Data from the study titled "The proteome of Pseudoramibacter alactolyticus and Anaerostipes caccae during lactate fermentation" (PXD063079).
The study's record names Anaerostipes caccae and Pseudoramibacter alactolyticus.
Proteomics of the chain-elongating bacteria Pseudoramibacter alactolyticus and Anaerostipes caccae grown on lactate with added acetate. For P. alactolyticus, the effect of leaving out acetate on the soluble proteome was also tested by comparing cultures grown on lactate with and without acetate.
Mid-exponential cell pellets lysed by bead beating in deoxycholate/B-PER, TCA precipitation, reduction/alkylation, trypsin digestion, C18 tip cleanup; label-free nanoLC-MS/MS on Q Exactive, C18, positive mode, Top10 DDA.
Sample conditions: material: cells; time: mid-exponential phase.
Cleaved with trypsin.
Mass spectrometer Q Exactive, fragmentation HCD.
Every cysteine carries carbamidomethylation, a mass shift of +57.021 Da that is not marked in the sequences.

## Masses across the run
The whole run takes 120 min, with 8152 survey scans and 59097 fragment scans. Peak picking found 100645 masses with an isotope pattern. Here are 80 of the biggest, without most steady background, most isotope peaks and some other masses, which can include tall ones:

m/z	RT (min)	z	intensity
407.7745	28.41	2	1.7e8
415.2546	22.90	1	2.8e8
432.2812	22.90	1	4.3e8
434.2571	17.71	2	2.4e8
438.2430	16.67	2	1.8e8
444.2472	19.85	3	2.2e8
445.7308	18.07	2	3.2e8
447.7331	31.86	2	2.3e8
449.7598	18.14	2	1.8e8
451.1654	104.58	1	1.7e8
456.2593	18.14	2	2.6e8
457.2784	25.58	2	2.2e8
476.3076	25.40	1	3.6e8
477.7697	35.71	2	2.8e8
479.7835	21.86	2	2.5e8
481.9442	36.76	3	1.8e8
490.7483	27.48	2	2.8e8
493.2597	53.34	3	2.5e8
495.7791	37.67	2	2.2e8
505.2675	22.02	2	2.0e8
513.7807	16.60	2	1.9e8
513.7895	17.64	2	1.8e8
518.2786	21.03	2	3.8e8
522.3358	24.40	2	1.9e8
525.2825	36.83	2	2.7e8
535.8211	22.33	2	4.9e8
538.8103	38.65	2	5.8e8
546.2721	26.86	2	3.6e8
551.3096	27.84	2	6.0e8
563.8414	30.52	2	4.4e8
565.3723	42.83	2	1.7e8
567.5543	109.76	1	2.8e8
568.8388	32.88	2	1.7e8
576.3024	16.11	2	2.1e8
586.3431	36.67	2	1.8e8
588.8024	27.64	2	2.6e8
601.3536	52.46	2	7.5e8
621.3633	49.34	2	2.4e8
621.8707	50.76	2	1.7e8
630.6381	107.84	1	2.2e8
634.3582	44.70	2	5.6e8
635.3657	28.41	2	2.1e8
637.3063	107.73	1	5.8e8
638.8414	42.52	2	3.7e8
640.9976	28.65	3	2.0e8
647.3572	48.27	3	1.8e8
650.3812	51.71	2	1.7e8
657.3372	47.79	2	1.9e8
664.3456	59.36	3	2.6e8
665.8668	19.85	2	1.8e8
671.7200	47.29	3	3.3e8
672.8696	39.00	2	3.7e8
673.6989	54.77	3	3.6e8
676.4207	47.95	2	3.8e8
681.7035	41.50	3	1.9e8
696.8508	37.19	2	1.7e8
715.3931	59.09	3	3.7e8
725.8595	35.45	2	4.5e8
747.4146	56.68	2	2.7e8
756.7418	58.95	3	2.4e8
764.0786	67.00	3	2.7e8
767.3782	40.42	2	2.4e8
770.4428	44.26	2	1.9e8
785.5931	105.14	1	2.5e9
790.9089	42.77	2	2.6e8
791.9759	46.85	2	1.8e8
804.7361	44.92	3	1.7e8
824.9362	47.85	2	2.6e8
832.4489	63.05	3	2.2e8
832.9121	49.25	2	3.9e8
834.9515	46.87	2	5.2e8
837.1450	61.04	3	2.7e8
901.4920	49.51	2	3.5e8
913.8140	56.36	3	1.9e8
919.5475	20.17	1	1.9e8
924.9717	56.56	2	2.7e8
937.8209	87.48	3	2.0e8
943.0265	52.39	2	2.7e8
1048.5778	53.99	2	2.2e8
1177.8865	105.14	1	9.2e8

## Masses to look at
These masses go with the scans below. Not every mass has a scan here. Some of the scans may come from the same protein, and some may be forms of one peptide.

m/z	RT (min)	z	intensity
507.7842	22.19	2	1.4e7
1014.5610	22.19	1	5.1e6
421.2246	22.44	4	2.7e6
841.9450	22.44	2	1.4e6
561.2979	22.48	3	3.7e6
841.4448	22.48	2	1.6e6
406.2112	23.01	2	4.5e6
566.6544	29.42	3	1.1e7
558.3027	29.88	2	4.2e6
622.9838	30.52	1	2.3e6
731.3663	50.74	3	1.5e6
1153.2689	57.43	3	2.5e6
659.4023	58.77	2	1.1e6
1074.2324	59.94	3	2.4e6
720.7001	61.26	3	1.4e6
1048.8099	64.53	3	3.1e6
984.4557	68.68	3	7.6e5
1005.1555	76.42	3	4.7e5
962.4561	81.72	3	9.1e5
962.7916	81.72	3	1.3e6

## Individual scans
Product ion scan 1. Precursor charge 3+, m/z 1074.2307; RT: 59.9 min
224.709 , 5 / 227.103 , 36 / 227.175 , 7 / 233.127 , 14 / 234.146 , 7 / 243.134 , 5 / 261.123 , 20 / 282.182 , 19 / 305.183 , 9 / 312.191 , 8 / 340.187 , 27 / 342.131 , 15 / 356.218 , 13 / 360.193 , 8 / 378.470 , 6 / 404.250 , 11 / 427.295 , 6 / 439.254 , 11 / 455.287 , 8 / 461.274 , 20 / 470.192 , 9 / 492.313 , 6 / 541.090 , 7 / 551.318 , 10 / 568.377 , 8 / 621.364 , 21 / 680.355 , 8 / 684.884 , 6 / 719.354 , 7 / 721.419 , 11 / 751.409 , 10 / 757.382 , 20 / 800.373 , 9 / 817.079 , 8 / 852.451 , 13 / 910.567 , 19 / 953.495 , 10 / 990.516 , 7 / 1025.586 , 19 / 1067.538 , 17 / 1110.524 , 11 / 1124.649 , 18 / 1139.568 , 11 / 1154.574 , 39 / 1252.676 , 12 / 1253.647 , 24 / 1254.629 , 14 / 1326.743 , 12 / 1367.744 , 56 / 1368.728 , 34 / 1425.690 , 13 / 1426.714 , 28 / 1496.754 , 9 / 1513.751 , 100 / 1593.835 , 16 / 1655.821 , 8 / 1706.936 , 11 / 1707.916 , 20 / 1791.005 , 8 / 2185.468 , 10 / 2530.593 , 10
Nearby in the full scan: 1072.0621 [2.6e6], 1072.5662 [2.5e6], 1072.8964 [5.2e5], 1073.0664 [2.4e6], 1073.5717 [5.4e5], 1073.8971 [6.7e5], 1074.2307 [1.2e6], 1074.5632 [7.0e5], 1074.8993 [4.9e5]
Putative peptide: LLEVLKDVDVQDPEIPYVSNTTAEFVASK at M+1 - 0.99
Protein: Malonyl CoA-acyl carrier protein transacylase (fabD, B0MI40, Anaerostipes caccae)
Peak annotations:
m/z 227.103: internal PE
m/z 227.175: b2+
m/z 233.127: internal PY-CO
m/z 234.146: y2+
m/z 243.134: internal LE
m/z 261.123: internal PY
m/z 305.183: y3+
m/z 340.187: internal PEI
m/z 342.131: internal DPE
m/z 356.218: b3+
m/z 360.193: internal PYV
m/z 404.250: y4+
m/z 427.295: a4+
m/z 455.287: b4+
m/z 470.192: internal QDPE
m/z 551.318: y5+
m/z 568.377: b5+
m/z 680.355: y6+
m/z 751.409: y7+
m/z 757.382: y14++
m/z 852.451: y8+
m/z 910.567: b8+
m/z 953.495: y9+
m/z 1025.586: b9+
m/z 1067.538: y10+
m/z 1124.649: b10+
m/z 1154.574: y11+
m/z 1253.647: y12+
m/z 1367.744: b12+
m/z 1496.754: y14-NH3+
m/z 1513.751: y14+
m/z 1593.835: b14+
m/z 1706.936: b15+

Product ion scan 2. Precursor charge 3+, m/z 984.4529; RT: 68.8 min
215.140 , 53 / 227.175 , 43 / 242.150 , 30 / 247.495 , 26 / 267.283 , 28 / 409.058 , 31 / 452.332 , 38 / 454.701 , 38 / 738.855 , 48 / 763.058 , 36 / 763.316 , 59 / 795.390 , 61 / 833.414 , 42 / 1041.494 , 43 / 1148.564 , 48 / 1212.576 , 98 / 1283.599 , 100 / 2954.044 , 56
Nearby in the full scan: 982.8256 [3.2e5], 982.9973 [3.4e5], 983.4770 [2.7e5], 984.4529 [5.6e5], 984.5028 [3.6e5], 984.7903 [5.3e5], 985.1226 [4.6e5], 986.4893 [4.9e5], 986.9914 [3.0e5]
Putative peptide: ADM(ox)TAGLSLGEYCALVAGNVM(ox)SFEDAVK - 0.60
Protein: Malonyl CoA-acyl carrier protein transacylase (fabD, B0MI40, Anaerostipes caccae), if the peptide is right
Peak annotations:
m/z 242.150: internal AGL
m/z 795.390: y7+
m/z 1041.494: y9+
m/z 1148.564: y11-CH4SO+
m/z 1212.576: y11+
m/z 1283.599: y12+

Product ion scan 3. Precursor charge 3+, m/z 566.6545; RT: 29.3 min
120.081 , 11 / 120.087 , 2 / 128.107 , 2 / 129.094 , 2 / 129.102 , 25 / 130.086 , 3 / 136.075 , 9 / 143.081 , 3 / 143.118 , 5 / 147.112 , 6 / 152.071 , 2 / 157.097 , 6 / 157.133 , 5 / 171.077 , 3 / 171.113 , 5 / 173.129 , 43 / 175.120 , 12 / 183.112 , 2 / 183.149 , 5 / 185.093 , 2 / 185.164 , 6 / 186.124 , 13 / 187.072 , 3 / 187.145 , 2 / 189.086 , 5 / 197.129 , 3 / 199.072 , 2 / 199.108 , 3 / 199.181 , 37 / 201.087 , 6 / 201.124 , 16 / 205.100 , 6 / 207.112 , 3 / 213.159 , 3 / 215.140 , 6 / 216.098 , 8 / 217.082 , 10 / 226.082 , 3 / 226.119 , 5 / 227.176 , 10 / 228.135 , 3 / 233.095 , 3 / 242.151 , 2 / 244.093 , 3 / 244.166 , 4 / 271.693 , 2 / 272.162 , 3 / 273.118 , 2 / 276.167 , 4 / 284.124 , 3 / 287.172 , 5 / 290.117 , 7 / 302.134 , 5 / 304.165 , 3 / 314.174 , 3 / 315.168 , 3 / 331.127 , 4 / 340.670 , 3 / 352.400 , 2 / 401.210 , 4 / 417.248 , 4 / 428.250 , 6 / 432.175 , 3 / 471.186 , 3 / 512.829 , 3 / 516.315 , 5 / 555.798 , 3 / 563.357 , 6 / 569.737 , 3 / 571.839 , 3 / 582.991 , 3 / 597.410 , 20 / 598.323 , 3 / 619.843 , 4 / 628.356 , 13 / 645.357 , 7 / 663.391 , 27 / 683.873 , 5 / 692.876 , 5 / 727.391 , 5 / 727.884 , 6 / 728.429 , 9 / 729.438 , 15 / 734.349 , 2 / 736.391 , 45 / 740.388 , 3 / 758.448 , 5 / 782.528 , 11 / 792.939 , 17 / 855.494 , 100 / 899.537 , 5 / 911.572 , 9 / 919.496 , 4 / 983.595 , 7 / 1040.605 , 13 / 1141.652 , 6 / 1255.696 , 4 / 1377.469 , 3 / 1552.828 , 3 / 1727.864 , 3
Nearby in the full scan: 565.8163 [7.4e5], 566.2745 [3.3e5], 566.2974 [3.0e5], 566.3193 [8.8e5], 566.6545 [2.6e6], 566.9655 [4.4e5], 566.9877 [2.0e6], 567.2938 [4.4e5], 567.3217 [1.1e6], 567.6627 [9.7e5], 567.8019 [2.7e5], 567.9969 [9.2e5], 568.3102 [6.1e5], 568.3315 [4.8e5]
Putative peptide: ILSENTGKPLEVIER - 0.99
Protein: ATP-dependent Clp protease proteolytic subunit (clpP, B0MBM2, Anaerostipes caccae)
Peak annotations:
m/z 173.129: internal LS-CO
m/z 175.120: y1+
m/z 183.112: internal LS-H2O
m/z 185.164: internal VI-CO
m/z 186.124: internal GK
m/z 189.086: internal SE-CO
m/z 199.072: internal SE-H2O
m/z 199.181: a2+
m/z 201.124: internal LS
m/z 213.159: internal VI
m/z 216.098: internal NT
m/z 217.082: internal SE
m/z 226.082: internal EN-H2O
m/z 227.176: b2+
m/z 244.093: internal EN
m/z 273.118: internal NTG
m/z 287.172: internal TGK
m/z 304.165: y2+
m/z 314.174: y5-H2O++
m/z 331.127: internal SEN
m/z 417.248: y3+
m/z 428.250: y7++
m/z 432.175: internal SENT
m/z 516.315: y4+
m/z 619.843: y11-NH3++
m/z 628.356: y11++
m/z 645.357: y5+
m/z 683.873: y12-H2O++
m/z 692.876: y12++
m/z 727.391: y13-H2O++
m/z 727.884: y13-NH3++
m/z 736.391: y13++
m/z 758.448: y6+
m/z 792.939: y14++
m/z 855.494: y7+
m/z 983.595: y8+
m/z 1040.605: y9+
m/z 1141.652: y10+
m/z 1255.696: y11+

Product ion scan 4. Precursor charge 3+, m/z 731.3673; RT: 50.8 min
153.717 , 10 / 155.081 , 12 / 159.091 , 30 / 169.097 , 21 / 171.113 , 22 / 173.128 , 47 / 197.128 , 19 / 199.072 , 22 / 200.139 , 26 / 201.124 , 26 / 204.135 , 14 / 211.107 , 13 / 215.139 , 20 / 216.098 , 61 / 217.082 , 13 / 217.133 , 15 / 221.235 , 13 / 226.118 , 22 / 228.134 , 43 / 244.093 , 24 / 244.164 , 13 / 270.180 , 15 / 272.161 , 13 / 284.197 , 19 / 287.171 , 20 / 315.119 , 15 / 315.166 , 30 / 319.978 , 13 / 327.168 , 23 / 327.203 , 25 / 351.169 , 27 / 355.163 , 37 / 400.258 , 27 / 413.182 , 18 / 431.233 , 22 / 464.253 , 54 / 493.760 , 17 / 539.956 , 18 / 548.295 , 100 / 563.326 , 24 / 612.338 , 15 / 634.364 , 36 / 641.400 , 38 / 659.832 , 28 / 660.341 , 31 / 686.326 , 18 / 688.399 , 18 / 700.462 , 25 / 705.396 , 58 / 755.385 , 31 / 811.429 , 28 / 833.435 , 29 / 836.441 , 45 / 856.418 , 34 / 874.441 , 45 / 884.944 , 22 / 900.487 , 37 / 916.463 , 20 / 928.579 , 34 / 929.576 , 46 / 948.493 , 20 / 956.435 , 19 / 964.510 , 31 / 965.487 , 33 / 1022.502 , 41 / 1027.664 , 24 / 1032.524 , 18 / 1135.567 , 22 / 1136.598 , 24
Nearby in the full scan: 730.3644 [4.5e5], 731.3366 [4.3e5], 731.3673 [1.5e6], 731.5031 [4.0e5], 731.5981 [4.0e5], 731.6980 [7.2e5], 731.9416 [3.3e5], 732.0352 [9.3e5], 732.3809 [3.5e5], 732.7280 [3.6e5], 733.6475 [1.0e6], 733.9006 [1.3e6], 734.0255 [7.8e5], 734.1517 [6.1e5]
Putative peptide: GILM(ox)QDTVPAGEGAMAAVLGM(ox)K - 0.99
Protein: Malonyl CoA-acyl carrier protein transacylase (fabD, B0MI40, Anaerostipes caccae)
Peak annotations:
m/z 171.113: b2+
m/z 226.118: internal PAG
m/z 244.093: internal GEG
m/z 270.180: internal VLG
m/z 284.197: b3+
m/z 287.171: y3-CH4SO+
m/z 351.169: y3+
m/z 355.163: internal PAGE
m/z 400.258: y4-CH4SO+
m/z 431.233: b4+
m/z 464.253: y4+
m/z 563.326: y5+
m/z 634.364: y6+
m/z 641.400: y7-CH4SO+
m/z 659.832: y14++
m/z 705.396: y7+
m/z 836.441: y8+
m/z 856.418: b8-H2O+
m/z 874.441: b8+
m/z 964.510: y10+

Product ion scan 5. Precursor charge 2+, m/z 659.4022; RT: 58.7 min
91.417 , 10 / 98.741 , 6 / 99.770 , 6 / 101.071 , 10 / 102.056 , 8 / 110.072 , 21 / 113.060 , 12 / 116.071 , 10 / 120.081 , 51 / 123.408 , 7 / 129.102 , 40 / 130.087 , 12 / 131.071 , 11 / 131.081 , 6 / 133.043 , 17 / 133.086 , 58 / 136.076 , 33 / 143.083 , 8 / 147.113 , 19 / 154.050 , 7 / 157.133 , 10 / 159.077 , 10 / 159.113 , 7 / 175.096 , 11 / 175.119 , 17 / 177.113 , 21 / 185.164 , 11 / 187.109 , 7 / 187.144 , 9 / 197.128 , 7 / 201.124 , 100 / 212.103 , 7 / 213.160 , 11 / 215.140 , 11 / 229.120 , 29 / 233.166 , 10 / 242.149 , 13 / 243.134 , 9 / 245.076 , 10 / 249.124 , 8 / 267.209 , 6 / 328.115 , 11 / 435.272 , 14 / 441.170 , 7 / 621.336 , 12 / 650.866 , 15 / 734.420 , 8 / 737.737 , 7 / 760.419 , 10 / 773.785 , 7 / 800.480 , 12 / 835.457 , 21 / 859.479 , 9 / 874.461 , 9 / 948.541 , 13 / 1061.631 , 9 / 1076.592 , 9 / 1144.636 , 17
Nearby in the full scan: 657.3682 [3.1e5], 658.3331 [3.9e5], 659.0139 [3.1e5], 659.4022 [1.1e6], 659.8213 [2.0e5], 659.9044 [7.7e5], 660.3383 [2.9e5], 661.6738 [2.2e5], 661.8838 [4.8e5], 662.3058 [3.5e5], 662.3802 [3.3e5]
Putative peptide: unassigned

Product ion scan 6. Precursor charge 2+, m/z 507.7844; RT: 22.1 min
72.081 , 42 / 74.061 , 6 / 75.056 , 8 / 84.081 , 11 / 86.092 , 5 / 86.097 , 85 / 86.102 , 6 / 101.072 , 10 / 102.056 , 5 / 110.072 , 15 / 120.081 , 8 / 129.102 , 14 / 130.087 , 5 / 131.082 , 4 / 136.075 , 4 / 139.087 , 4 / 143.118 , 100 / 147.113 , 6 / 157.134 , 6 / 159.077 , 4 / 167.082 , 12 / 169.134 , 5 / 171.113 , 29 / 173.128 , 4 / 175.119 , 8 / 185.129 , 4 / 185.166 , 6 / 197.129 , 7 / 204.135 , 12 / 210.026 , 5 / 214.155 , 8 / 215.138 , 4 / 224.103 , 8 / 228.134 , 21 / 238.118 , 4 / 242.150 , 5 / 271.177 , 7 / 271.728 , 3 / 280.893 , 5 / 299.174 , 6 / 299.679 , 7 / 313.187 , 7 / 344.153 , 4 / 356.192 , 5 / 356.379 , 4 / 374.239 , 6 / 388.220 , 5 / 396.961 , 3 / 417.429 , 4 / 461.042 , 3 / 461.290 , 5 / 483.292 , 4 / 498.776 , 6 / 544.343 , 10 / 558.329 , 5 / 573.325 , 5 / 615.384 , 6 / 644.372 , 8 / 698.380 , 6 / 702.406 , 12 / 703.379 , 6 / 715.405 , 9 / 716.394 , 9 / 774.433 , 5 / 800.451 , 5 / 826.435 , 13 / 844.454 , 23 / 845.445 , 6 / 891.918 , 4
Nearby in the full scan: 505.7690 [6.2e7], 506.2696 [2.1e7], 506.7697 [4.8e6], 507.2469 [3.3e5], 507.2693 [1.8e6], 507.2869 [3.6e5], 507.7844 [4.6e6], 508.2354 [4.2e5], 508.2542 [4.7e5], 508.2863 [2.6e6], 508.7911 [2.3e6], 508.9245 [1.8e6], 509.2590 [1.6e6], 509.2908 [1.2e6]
Putative peptide: AVEAAADVLR - 0.99
Protein: Malonyl CoA-acyl carrier protein transacylase (fabD, B0MI40, Anaerostipes caccae)
Peak annotations:
m/z 72.081: imm V
m/z 86.097: imm L/I
m/z 102.056: imm E
m/z 143.118: a2+
m/z 171.113: b2+
m/z 175.119: y1+
m/z 271.177: y2-NH3+
m/z 498.776: precursor-H2O++
m/z 644.372: y6+
m/z 698.380: y7-NH3+
m/z 715.405: y7+
m/z 826.435: y8-H2O+
m/z 844.454: y8+

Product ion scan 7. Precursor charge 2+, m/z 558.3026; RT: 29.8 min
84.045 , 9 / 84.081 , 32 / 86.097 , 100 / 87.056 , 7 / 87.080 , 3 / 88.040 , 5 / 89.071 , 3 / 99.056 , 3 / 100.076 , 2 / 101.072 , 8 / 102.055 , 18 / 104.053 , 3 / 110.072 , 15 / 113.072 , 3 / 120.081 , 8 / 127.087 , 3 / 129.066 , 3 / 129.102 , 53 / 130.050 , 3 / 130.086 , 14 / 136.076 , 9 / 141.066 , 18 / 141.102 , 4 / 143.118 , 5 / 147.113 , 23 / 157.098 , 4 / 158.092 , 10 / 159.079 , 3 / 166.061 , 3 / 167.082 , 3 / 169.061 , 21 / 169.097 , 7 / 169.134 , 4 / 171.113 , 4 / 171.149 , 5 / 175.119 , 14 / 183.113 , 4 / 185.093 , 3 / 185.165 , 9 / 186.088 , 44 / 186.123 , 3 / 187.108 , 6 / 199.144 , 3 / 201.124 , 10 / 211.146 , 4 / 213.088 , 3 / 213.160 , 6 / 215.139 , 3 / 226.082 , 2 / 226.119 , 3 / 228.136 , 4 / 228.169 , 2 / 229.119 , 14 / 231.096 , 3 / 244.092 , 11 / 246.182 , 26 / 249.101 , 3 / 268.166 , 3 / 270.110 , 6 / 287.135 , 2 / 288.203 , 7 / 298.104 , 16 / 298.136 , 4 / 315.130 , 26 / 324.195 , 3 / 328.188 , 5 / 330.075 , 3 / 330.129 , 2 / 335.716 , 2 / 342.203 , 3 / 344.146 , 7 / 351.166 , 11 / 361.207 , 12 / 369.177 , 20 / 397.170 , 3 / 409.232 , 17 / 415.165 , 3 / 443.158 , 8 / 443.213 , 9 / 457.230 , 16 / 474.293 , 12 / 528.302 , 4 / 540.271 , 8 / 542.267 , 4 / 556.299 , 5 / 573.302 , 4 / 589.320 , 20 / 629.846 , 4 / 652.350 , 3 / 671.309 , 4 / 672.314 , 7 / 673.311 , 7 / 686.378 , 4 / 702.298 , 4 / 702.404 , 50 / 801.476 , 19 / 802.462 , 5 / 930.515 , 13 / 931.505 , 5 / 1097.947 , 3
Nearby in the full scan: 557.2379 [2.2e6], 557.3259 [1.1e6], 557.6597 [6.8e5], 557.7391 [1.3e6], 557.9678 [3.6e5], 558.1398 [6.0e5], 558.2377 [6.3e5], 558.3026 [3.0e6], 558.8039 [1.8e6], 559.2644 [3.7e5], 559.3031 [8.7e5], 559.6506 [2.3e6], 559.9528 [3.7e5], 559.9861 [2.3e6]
Putative peptide: ANEVLDIDVK - 0.99
Protein: Malonyl CoA-acyl carrier protein transacylase (fabD, B0MI40, Anaerostipes caccae)
Peak annotations:
m/z 84.045: imm E-H2O
m/z 84.081: imm K-NH3
m/z 86.097: imm L/I
m/z 87.056: imm N
m/z 88.040: imm D
m/z 102.055: imm E
m/z 129.102: y1-H2O+
m/z 130.086: y1-NH3+
m/z 147.113: y1+
m/z 158.092: a2+
m/z 169.061: b2-NH3+
m/z 185.165: internal VL-CO
m/z 186.088: b2+
m/z 201.124: internal EV-CO
m/z 213.160: internal VL
m/z 226.082: internal NE-H2O
m/z 228.169: y2-H2O+
m/z 229.119: internal EV
m/z 244.092: internal NE
m/z 246.182: y2+
m/z 287.135: a3+
m/z 298.104: b3-NH3+
m/z 315.130: b3+
m/z 324.195: internal EVL-H2O
m/z 328.188: internal VLD
m/z 342.203: internal EVL
m/z 344.146: internal DID
m/z 361.207: y3+
m/z 397.170: b4-NH3+
m/z 443.213: internal DIDV
m/z 457.230: internal EVLD
m/z 474.293: y4+
m/z 589.320: y5+
m/z 702.404: y6+
m/z 801.476: y7+
m/z 930.515: y8+

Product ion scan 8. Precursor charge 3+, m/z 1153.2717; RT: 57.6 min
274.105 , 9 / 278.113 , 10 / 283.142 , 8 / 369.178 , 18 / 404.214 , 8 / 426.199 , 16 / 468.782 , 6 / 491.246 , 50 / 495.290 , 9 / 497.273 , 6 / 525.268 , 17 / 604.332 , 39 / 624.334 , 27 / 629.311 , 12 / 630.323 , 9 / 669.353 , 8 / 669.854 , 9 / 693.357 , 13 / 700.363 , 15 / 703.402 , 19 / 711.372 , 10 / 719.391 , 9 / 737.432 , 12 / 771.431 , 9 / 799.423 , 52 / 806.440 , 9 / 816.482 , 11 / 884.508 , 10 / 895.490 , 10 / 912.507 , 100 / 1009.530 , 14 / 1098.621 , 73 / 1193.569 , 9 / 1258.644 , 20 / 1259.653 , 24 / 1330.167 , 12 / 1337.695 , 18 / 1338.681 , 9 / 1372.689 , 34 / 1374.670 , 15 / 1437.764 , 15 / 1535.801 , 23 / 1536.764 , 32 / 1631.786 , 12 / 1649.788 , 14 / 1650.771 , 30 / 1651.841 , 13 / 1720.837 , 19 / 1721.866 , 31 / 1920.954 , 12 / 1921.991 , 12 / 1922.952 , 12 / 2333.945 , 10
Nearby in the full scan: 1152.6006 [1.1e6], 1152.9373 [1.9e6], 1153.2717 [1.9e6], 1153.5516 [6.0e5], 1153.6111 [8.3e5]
Putative peptide: KEEIEAVLPGVDGVVSIANYNCPGQIVISGEAK at M+2 - 0.99
Protein: Malonyl CoA-acyl carrier protein transacylase (fabD, B0MI40, Anaerostipes caccae)
Peak annotations:
m/z 274.105: internal SGE
m/z 278.113: internal NY
m/z 283.142: internal PGQ
m/z 369.178: b3-H2O+
m/z 404.214: y4+
m/z 426.199: internal PGVDG
m/z 491.246: y5+
m/z 495.290: internal PGQIV
m/z 525.268: internal PGVDGV
m/z 604.332: y6+
m/z 629.311: b5+
m/z 669.353: b13++
m/z 669.854: b13++ isotope
m/z 703.402: y7+
m/z 771.431: a7+
m/z 799.423: b7+
m/z 816.482: y8+
m/z 884.508: a8+
m/z 895.490: b8-NH3+
m/z 912.507: b8+
m/z 1098.621: y11+
m/z 1258.644: y12+
m/z 1259.653: y12+ isotope
m/z 1337.695: b13+
m/z 1372.689: y13+
m/z 1631.786: y15-H2O+
m/z 1649.788: y15+
m/z 1720.837: y16+
m/z 1920.954: y18+

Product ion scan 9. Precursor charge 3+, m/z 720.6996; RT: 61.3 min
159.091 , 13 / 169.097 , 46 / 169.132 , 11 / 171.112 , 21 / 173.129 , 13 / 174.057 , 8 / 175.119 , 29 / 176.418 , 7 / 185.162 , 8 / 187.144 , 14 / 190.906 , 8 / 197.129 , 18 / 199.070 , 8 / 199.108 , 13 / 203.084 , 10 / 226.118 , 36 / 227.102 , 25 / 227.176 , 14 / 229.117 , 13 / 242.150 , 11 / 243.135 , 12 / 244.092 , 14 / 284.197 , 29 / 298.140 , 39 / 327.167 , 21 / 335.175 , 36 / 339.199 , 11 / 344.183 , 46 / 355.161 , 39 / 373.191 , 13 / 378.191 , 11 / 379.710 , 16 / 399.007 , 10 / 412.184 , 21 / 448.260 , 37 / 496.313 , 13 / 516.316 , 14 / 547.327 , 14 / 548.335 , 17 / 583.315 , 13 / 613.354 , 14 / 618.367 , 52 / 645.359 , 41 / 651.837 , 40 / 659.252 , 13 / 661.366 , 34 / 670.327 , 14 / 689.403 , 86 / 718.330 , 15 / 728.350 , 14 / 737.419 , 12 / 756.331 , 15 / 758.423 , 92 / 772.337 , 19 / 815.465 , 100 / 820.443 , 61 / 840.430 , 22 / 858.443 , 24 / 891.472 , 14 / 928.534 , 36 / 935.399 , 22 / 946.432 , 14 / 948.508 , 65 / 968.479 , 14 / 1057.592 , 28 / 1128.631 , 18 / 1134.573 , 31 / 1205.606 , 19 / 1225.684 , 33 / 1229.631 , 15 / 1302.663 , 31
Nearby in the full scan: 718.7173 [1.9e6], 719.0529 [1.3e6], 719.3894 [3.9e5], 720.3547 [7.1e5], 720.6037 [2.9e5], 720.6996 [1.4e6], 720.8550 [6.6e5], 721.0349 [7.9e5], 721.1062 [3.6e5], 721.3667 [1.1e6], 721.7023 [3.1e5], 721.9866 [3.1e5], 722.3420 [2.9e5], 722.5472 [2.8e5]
Putative peptide: GILMQDTVPAGEGAMAAVLGMK - 0.99
Protein: Malonyl CoA-acyl carrier protein transacylase (fabD, B0MI40, Anaerostipes caccae)
Peak annotations:
m/z 171.112: b2+
m/z 226.118: internal PAG
m/z 242.150: internal AAV
m/z 244.092: internal GEG
m/z 284.197: b3+
m/z 335.175: y3+
m/z 355.161: internal PAGE
m/z 373.191: internal LMQ
m/z 412.184: internal PAGEG
m/z 448.260: y4+
m/z 547.327: y5+
m/z 618.367: y6+
m/z 651.837: y14++
m/z 689.403: y7+
m/z 820.443: y8+
m/z 840.430: b8-H2O+
m/z 858.443: b8+
m/z 891.472: y9+
m/z 948.508: y10+
m/z 1134.573: y12+
m/z 1205.606: y13+
m/z 1302.663: y14+

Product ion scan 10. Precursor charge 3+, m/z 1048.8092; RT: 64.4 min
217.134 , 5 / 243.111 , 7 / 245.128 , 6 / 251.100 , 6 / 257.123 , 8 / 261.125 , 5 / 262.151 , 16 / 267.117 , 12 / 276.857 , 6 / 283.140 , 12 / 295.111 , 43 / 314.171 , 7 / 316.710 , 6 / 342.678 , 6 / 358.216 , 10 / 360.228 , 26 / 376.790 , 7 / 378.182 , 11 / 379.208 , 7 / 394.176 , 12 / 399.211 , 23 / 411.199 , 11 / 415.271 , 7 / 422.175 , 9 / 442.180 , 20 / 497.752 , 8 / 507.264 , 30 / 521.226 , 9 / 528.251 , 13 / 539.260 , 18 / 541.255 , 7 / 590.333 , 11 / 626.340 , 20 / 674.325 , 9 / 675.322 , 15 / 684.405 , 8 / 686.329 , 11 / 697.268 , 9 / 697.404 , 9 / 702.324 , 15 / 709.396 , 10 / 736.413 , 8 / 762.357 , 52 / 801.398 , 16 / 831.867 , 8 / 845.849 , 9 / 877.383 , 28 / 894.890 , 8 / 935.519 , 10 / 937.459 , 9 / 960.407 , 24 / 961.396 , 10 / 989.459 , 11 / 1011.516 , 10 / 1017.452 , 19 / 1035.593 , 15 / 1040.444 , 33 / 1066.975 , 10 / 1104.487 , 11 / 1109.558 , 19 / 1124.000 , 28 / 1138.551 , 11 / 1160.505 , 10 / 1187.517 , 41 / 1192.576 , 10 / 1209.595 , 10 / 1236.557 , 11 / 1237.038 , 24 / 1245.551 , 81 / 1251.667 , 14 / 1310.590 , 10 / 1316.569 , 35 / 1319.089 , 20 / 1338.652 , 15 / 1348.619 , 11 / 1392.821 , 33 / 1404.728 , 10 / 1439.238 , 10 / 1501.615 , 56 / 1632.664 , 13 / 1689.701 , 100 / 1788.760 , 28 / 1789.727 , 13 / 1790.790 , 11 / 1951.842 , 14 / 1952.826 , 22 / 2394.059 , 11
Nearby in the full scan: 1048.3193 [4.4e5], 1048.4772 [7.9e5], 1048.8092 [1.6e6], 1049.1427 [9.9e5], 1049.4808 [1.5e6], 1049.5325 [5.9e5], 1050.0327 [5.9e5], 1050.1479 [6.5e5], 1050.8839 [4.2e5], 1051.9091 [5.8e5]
Putative peptide: IVFM(ox)FPGQGAQYVGMGQEFYDSFEHSR at M+1 - 0.99
Protein: Malonyl CoA-acyl carrier protein transacylase (fabD, B0MI40, Anaerostipes caccae)
Peak annotations:
m/z 243.111: internal GQG
m/z 245.128: y2-NH3+
m/z 257.123: internal QGA
m/z 262.151: y2+
m/z 267.117: internal FM(ox)-CO
m/z 283.140: internal PGQ
m/z 295.111: internal FM(ox)
m/z 360.228: b3+
m/z 399.211: y3+
m/z 411.199: internal PGQGA
m/z 442.180: internal FM(ox)F
m/z 507.264: b4+
m/z 528.251: y4+
m/z 539.260: internal PGQGAQ
m/z 590.333: b5-CH4SO+
m/z 675.322: y5+
m/z 762.357: y6+
m/z 877.383: y7+
m/z 894.890: y15++
m/z 1040.444: y8+
m/z 1066.975: y18-H2O++
m/z 1104.487: y19++
m/z 1187.517: y9+
m/z 1192.576: b11+
m/z 1236.557: y22-H2O++
m/z 1237.038: y22-NH3++
m/z 1245.551: y22++
m/z 1316.569: y10+
m/z 1319.089: y23++
m/z 1501.615: y12+
m/z 1632.664: y13+
m/z 1689.701: y14+
m/z 1788.760: y15+
m/z 1951.842: y16+

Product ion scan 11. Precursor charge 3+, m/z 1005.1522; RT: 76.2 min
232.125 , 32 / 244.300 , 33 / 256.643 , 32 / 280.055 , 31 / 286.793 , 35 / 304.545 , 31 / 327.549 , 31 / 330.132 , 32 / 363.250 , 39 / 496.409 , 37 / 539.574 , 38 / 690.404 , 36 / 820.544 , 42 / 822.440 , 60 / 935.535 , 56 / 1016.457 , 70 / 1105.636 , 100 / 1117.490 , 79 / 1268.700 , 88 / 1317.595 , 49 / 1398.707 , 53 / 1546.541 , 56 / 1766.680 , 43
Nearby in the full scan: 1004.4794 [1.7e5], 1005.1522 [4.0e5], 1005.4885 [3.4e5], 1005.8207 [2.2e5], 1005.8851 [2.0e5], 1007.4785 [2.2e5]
Putative peptide: DTDRDNWLTAEEAVEYGLIDAVFDKK - 0.90
Protein: ATP-dependent Clp protease proteolytic subunit (clpP, B0MBM2, Anaerostipes caccae)
Peak annotations:
m/z 330.132: internal AEE
m/z 822.440: y7+
m/z 935.535: y8+
m/z 1016.457: b8+
m/z 1105.636: y10+
m/z 1117.490: b9+
m/z 1268.700: y11+
m/z 1317.595: b11+

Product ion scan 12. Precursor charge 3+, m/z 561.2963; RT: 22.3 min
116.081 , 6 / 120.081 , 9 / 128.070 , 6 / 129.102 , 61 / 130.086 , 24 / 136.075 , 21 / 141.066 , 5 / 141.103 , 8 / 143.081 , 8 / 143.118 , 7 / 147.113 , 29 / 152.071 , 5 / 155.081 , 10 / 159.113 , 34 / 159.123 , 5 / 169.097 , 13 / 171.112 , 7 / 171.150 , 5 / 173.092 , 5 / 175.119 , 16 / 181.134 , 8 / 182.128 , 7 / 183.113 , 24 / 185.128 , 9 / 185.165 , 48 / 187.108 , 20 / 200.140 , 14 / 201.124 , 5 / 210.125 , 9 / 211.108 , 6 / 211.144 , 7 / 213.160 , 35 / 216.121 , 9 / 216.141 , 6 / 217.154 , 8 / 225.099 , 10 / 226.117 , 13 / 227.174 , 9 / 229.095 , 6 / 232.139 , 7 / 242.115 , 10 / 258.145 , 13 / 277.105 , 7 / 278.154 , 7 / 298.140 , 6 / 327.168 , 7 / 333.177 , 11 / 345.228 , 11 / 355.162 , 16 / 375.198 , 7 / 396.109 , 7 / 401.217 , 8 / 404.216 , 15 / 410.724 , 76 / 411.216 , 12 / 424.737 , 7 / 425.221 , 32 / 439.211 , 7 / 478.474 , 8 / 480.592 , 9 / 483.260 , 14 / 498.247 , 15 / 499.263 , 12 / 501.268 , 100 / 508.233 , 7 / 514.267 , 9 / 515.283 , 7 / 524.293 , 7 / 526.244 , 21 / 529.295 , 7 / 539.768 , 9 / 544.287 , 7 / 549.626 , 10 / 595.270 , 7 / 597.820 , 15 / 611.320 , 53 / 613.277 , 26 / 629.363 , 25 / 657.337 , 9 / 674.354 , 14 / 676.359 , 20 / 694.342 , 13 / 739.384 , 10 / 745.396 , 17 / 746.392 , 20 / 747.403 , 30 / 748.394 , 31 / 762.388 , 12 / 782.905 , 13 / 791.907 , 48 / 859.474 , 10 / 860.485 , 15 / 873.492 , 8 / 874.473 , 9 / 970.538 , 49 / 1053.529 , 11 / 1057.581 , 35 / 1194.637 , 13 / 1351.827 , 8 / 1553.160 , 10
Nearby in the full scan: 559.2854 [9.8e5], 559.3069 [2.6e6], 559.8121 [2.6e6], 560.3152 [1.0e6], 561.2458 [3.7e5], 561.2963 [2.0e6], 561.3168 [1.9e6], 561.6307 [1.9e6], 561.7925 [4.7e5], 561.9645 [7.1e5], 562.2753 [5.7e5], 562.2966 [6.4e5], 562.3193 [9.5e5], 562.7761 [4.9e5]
Putative peptide: VSGPFHSPMLKPAGEK - 0.99
Protein: Malonyl CoA-acyl carrier protein transacylase (fabD, B0MI40, Anaerostipes caccae)
Peak annotations:
m/z 120.081: imm F
m/z 129.102: y1-H2O+
m/z 130.086: y1-NH3+
m/z 147.113: y1+
m/z 159.113: a2+
m/z 169.097: b2-H2O+
m/z 187.108: b2+
m/z 226.117: b3-H2O+
m/z 242.115: internal SGP
m/z 258.145: y2-H2O+
m/z 333.177: y3+
m/z 355.162: internal PAGE
m/z 404.216: y4+
m/z 439.211: internal GPFH
m/z 483.260: y5-H2O+
m/z 499.263: y14+++
m/z 501.268: y5+
m/z 529.295: y10++
m/z 597.820: y11++
m/z 629.363: y6+
m/z 694.342: b7-H2O+
m/z 739.384: y14-H2O++
m/z 748.394: y14++
m/z 782.905: y15-H2O++
m/z 791.907: y15++
m/z 873.492: y8+
m/z 970.538: y9+
m/z 1053.529: b10+
m/z 1057.581: y10+
m/z 1194.637: y11+

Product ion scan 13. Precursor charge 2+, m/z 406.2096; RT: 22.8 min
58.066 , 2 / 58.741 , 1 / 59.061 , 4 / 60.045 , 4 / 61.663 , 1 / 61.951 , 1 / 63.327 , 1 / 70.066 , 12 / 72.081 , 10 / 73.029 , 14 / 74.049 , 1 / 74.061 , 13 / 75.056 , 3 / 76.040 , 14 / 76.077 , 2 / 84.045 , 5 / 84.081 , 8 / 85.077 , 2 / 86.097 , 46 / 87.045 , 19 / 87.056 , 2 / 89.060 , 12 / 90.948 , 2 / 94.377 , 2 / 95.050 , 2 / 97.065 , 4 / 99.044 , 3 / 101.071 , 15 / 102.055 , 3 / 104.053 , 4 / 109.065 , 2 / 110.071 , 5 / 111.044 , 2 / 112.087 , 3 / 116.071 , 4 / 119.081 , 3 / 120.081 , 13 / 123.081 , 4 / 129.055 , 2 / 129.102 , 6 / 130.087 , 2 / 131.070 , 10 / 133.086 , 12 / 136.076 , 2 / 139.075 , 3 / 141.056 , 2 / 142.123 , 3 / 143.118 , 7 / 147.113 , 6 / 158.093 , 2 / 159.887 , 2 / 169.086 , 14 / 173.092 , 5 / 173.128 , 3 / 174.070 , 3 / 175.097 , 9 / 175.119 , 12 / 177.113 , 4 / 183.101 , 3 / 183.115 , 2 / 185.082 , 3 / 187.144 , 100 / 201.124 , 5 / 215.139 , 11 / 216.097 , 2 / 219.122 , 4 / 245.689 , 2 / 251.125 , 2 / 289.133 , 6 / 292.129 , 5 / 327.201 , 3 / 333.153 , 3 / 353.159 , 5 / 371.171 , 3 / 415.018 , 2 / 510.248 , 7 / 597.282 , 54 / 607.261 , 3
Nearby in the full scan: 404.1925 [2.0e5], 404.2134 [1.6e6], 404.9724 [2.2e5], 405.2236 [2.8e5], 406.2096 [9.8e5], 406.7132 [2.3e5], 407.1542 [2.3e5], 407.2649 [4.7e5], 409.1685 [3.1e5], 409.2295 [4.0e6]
Putative peptide: TLSGFMR - 0.80
Protein: Malonyl CoA-acyl carrier protein transacylase (fabD, B0MI40, Anaerostipes caccae), if the peptide is right
Peak annotations:
m/z 60.045: imm S
m/z 74.061: a1+
m/z 86.097: imm L/I
m/z 104.053: imm M
m/z 112.087: imm R-NH3
m/z 120.081: imm F
m/z 158.093: y1-NH3+
m/z 173.128: internal LS-CO
m/z 175.119: y1+
m/z 187.144: a2+
m/z 201.124: internal LS
m/z 215.139: b2+
m/z 289.133: y2-NH3+
m/z 292.129: internal SGF
m/z 510.248: y4+
m/z 597.282: y5+

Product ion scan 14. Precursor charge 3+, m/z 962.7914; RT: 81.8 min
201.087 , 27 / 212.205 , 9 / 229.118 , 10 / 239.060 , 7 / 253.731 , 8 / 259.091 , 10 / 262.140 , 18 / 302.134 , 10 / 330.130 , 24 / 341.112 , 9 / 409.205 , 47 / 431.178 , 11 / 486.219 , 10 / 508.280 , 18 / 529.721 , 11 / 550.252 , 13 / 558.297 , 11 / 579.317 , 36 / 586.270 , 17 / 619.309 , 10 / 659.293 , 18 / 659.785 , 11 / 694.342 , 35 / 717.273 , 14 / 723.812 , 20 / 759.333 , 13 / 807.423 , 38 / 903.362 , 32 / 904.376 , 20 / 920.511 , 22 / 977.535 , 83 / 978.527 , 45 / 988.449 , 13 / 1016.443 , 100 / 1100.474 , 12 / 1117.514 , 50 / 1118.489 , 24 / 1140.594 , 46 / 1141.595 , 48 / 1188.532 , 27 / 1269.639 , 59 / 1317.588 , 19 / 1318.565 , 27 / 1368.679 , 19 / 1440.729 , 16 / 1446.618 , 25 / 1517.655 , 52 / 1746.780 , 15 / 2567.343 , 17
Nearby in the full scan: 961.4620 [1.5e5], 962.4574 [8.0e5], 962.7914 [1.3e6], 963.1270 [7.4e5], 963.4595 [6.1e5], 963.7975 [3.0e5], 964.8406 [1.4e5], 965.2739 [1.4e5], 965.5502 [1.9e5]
Putative peptide: DTDRDNWLTAEEAVEYGLIDAVFDK at M+1 - 0.99
Protein: ATP-dependent Clp protease proteolytic subunit (clpP, B0MBM2, Anaerostipes caccae)
Peak annotations:
m/z 201.087: internal AE
m/z 229.118: internal VE
m/z 259.091: internal EE
m/z 262.140: y2+
m/z 302.134: internal TAE
m/z 330.130: internal AEE
m/z 409.205: y3+
m/z 431.178: internal TAEE
m/z 508.280: y4+
m/z 550.252: b9-H2O++
m/z 579.317: y5+
m/z 659.293: b11++
m/z 694.342: y6+
m/z 717.273: b6+
m/z 723.812: b12++
m/z 759.333: b13++
m/z 807.423: y7+
m/z 903.362: b7+
m/z 920.511: y8+
m/z 977.535: y9+
m/z 988.449: a8+
m/z 1016.443: b8+
m/z 1100.474: b9-NH3+
m/z 1140.594: y10+
m/z 1141.595: y10+ isotope
m/z 1188.532: b10+
m/z 1269.639: y11+
m/z 1317.588: b11+
m/z 1446.618: b12+
m/z 1517.655: b13+

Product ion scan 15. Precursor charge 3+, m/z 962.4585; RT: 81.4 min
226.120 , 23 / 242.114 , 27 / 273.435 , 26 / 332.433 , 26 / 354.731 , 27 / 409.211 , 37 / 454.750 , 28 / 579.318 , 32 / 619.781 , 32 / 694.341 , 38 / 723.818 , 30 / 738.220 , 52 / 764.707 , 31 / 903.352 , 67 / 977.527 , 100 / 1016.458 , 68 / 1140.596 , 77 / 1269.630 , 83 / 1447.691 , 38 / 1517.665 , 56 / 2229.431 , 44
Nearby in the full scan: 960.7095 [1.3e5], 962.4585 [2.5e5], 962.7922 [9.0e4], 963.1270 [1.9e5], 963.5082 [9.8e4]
Putative peptide: DTDRDNWLTAEEAVEYGLIDAVFDK - 0.90
Protein: ATP-dependent Clp protease proteolytic subunit (clpP, B0MBM2, Anaerostipes caccae)
Peak annotations:
m/z 409.211: y3+
m/z 579.318: y5+
m/z 694.341: y6+
m/z 723.818: b12++
m/z 903.352: b7+
m/z 977.527: y9+
m/z 1016.458: b8+
m/z 1140.596: y10+
m/z 1269.630: y11+
m/z 1517.665: b13+

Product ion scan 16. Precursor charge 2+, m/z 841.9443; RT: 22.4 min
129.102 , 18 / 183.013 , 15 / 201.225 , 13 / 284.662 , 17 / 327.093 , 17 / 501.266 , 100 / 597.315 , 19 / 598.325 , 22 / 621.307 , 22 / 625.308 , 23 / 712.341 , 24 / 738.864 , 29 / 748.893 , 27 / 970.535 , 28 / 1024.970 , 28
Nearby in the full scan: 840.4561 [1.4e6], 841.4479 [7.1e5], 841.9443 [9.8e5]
Putative peptide: VSGPFHSPMLKPAGEK at M+1 - 0.60
Protein: Malonyl CoA-acyl carrier protein transacylase (fabD, B0MI40, Anaerostipes caccae), if the peptide is right
Peak annotations:
m/z 129.102: y1-H2O+
m/z 501.266: y5+
m/z 597.315: a6+
m/z 625.308: b6+
m/z 712.341: b7+
m/z 970.535: y9+

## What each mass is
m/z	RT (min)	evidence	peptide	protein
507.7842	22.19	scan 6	AVEAAADVLR	fabD
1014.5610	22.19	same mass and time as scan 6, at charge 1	AVEAAADVLR	fabD
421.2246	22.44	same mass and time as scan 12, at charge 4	VSGPFHSPMLKPAGEK	fabD
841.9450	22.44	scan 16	VSGPFHSPMLKPAGEK at M+1 (uncertain)	fabD, if the peptide is right
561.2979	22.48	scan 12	VSGPFHSPMLKPAGEK	fabD
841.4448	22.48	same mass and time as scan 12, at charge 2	VSGPFHSPMLKPAGEK	fabD
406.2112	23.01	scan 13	TLSGFMR (uncertain)	fabD, if the peptide is right
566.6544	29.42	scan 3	ILSENTGKPLEVIER	clpP
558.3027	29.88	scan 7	ANEVLDIDVK	fabD
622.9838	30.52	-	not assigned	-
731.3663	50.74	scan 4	GILM(ox)QDTVPAGEGAMAAVLGM(ox)K	fabD
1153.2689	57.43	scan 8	KEEIEAVLPGVDGVVSIANYNCPGQIVISGEAK at M+2	fabD
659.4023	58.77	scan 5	not assigned	-
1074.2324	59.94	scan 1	LLEVLKDVDVQDPEIPYVSNTTAEFVASK at M+1	fabD
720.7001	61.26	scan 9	GILMQDTVPAGEGAMAAVLGMK	fabD
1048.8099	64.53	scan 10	IVFM(ox)FPGQGAQYVGMGQEFYDSFEHSR at M+1	fabD
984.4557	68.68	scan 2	ADM(ox)TAGLSLGEYCALVAGNVM(ox)SFEDAVK (uncertain)	fabD, if the peptide is right
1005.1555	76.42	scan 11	DTDRDNWLTAEEAVEYGLIDAVFDKK	clpP
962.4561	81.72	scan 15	DTDRDNWLTAEEAVEYGLIDAVFDK	clpP
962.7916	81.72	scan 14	DTDRDNWLTAEEAVEYGLIDAVFDK at M+1	clpP

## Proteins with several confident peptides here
- Scans 1, 4, 6, 7, 8, 9, 10 and 12: 7 peptides of Malonyl CoA-acyl carrier protein transacylase (fabD, B0MI40, Anaerostipes caccae). These scans cover residues 15-41, 47-56, 127-191 and 203-247 of its 319 residues. Scans 2, 13 and 16 may belong here too.
- Scans 3, 11, 14 and 15: 3 peptides of ATP-dependent Clp protease proteolytic subunit (clpP, B0MBM2, Anaerostipes caccae). These scans cover residues 153-193 of its 196 residues.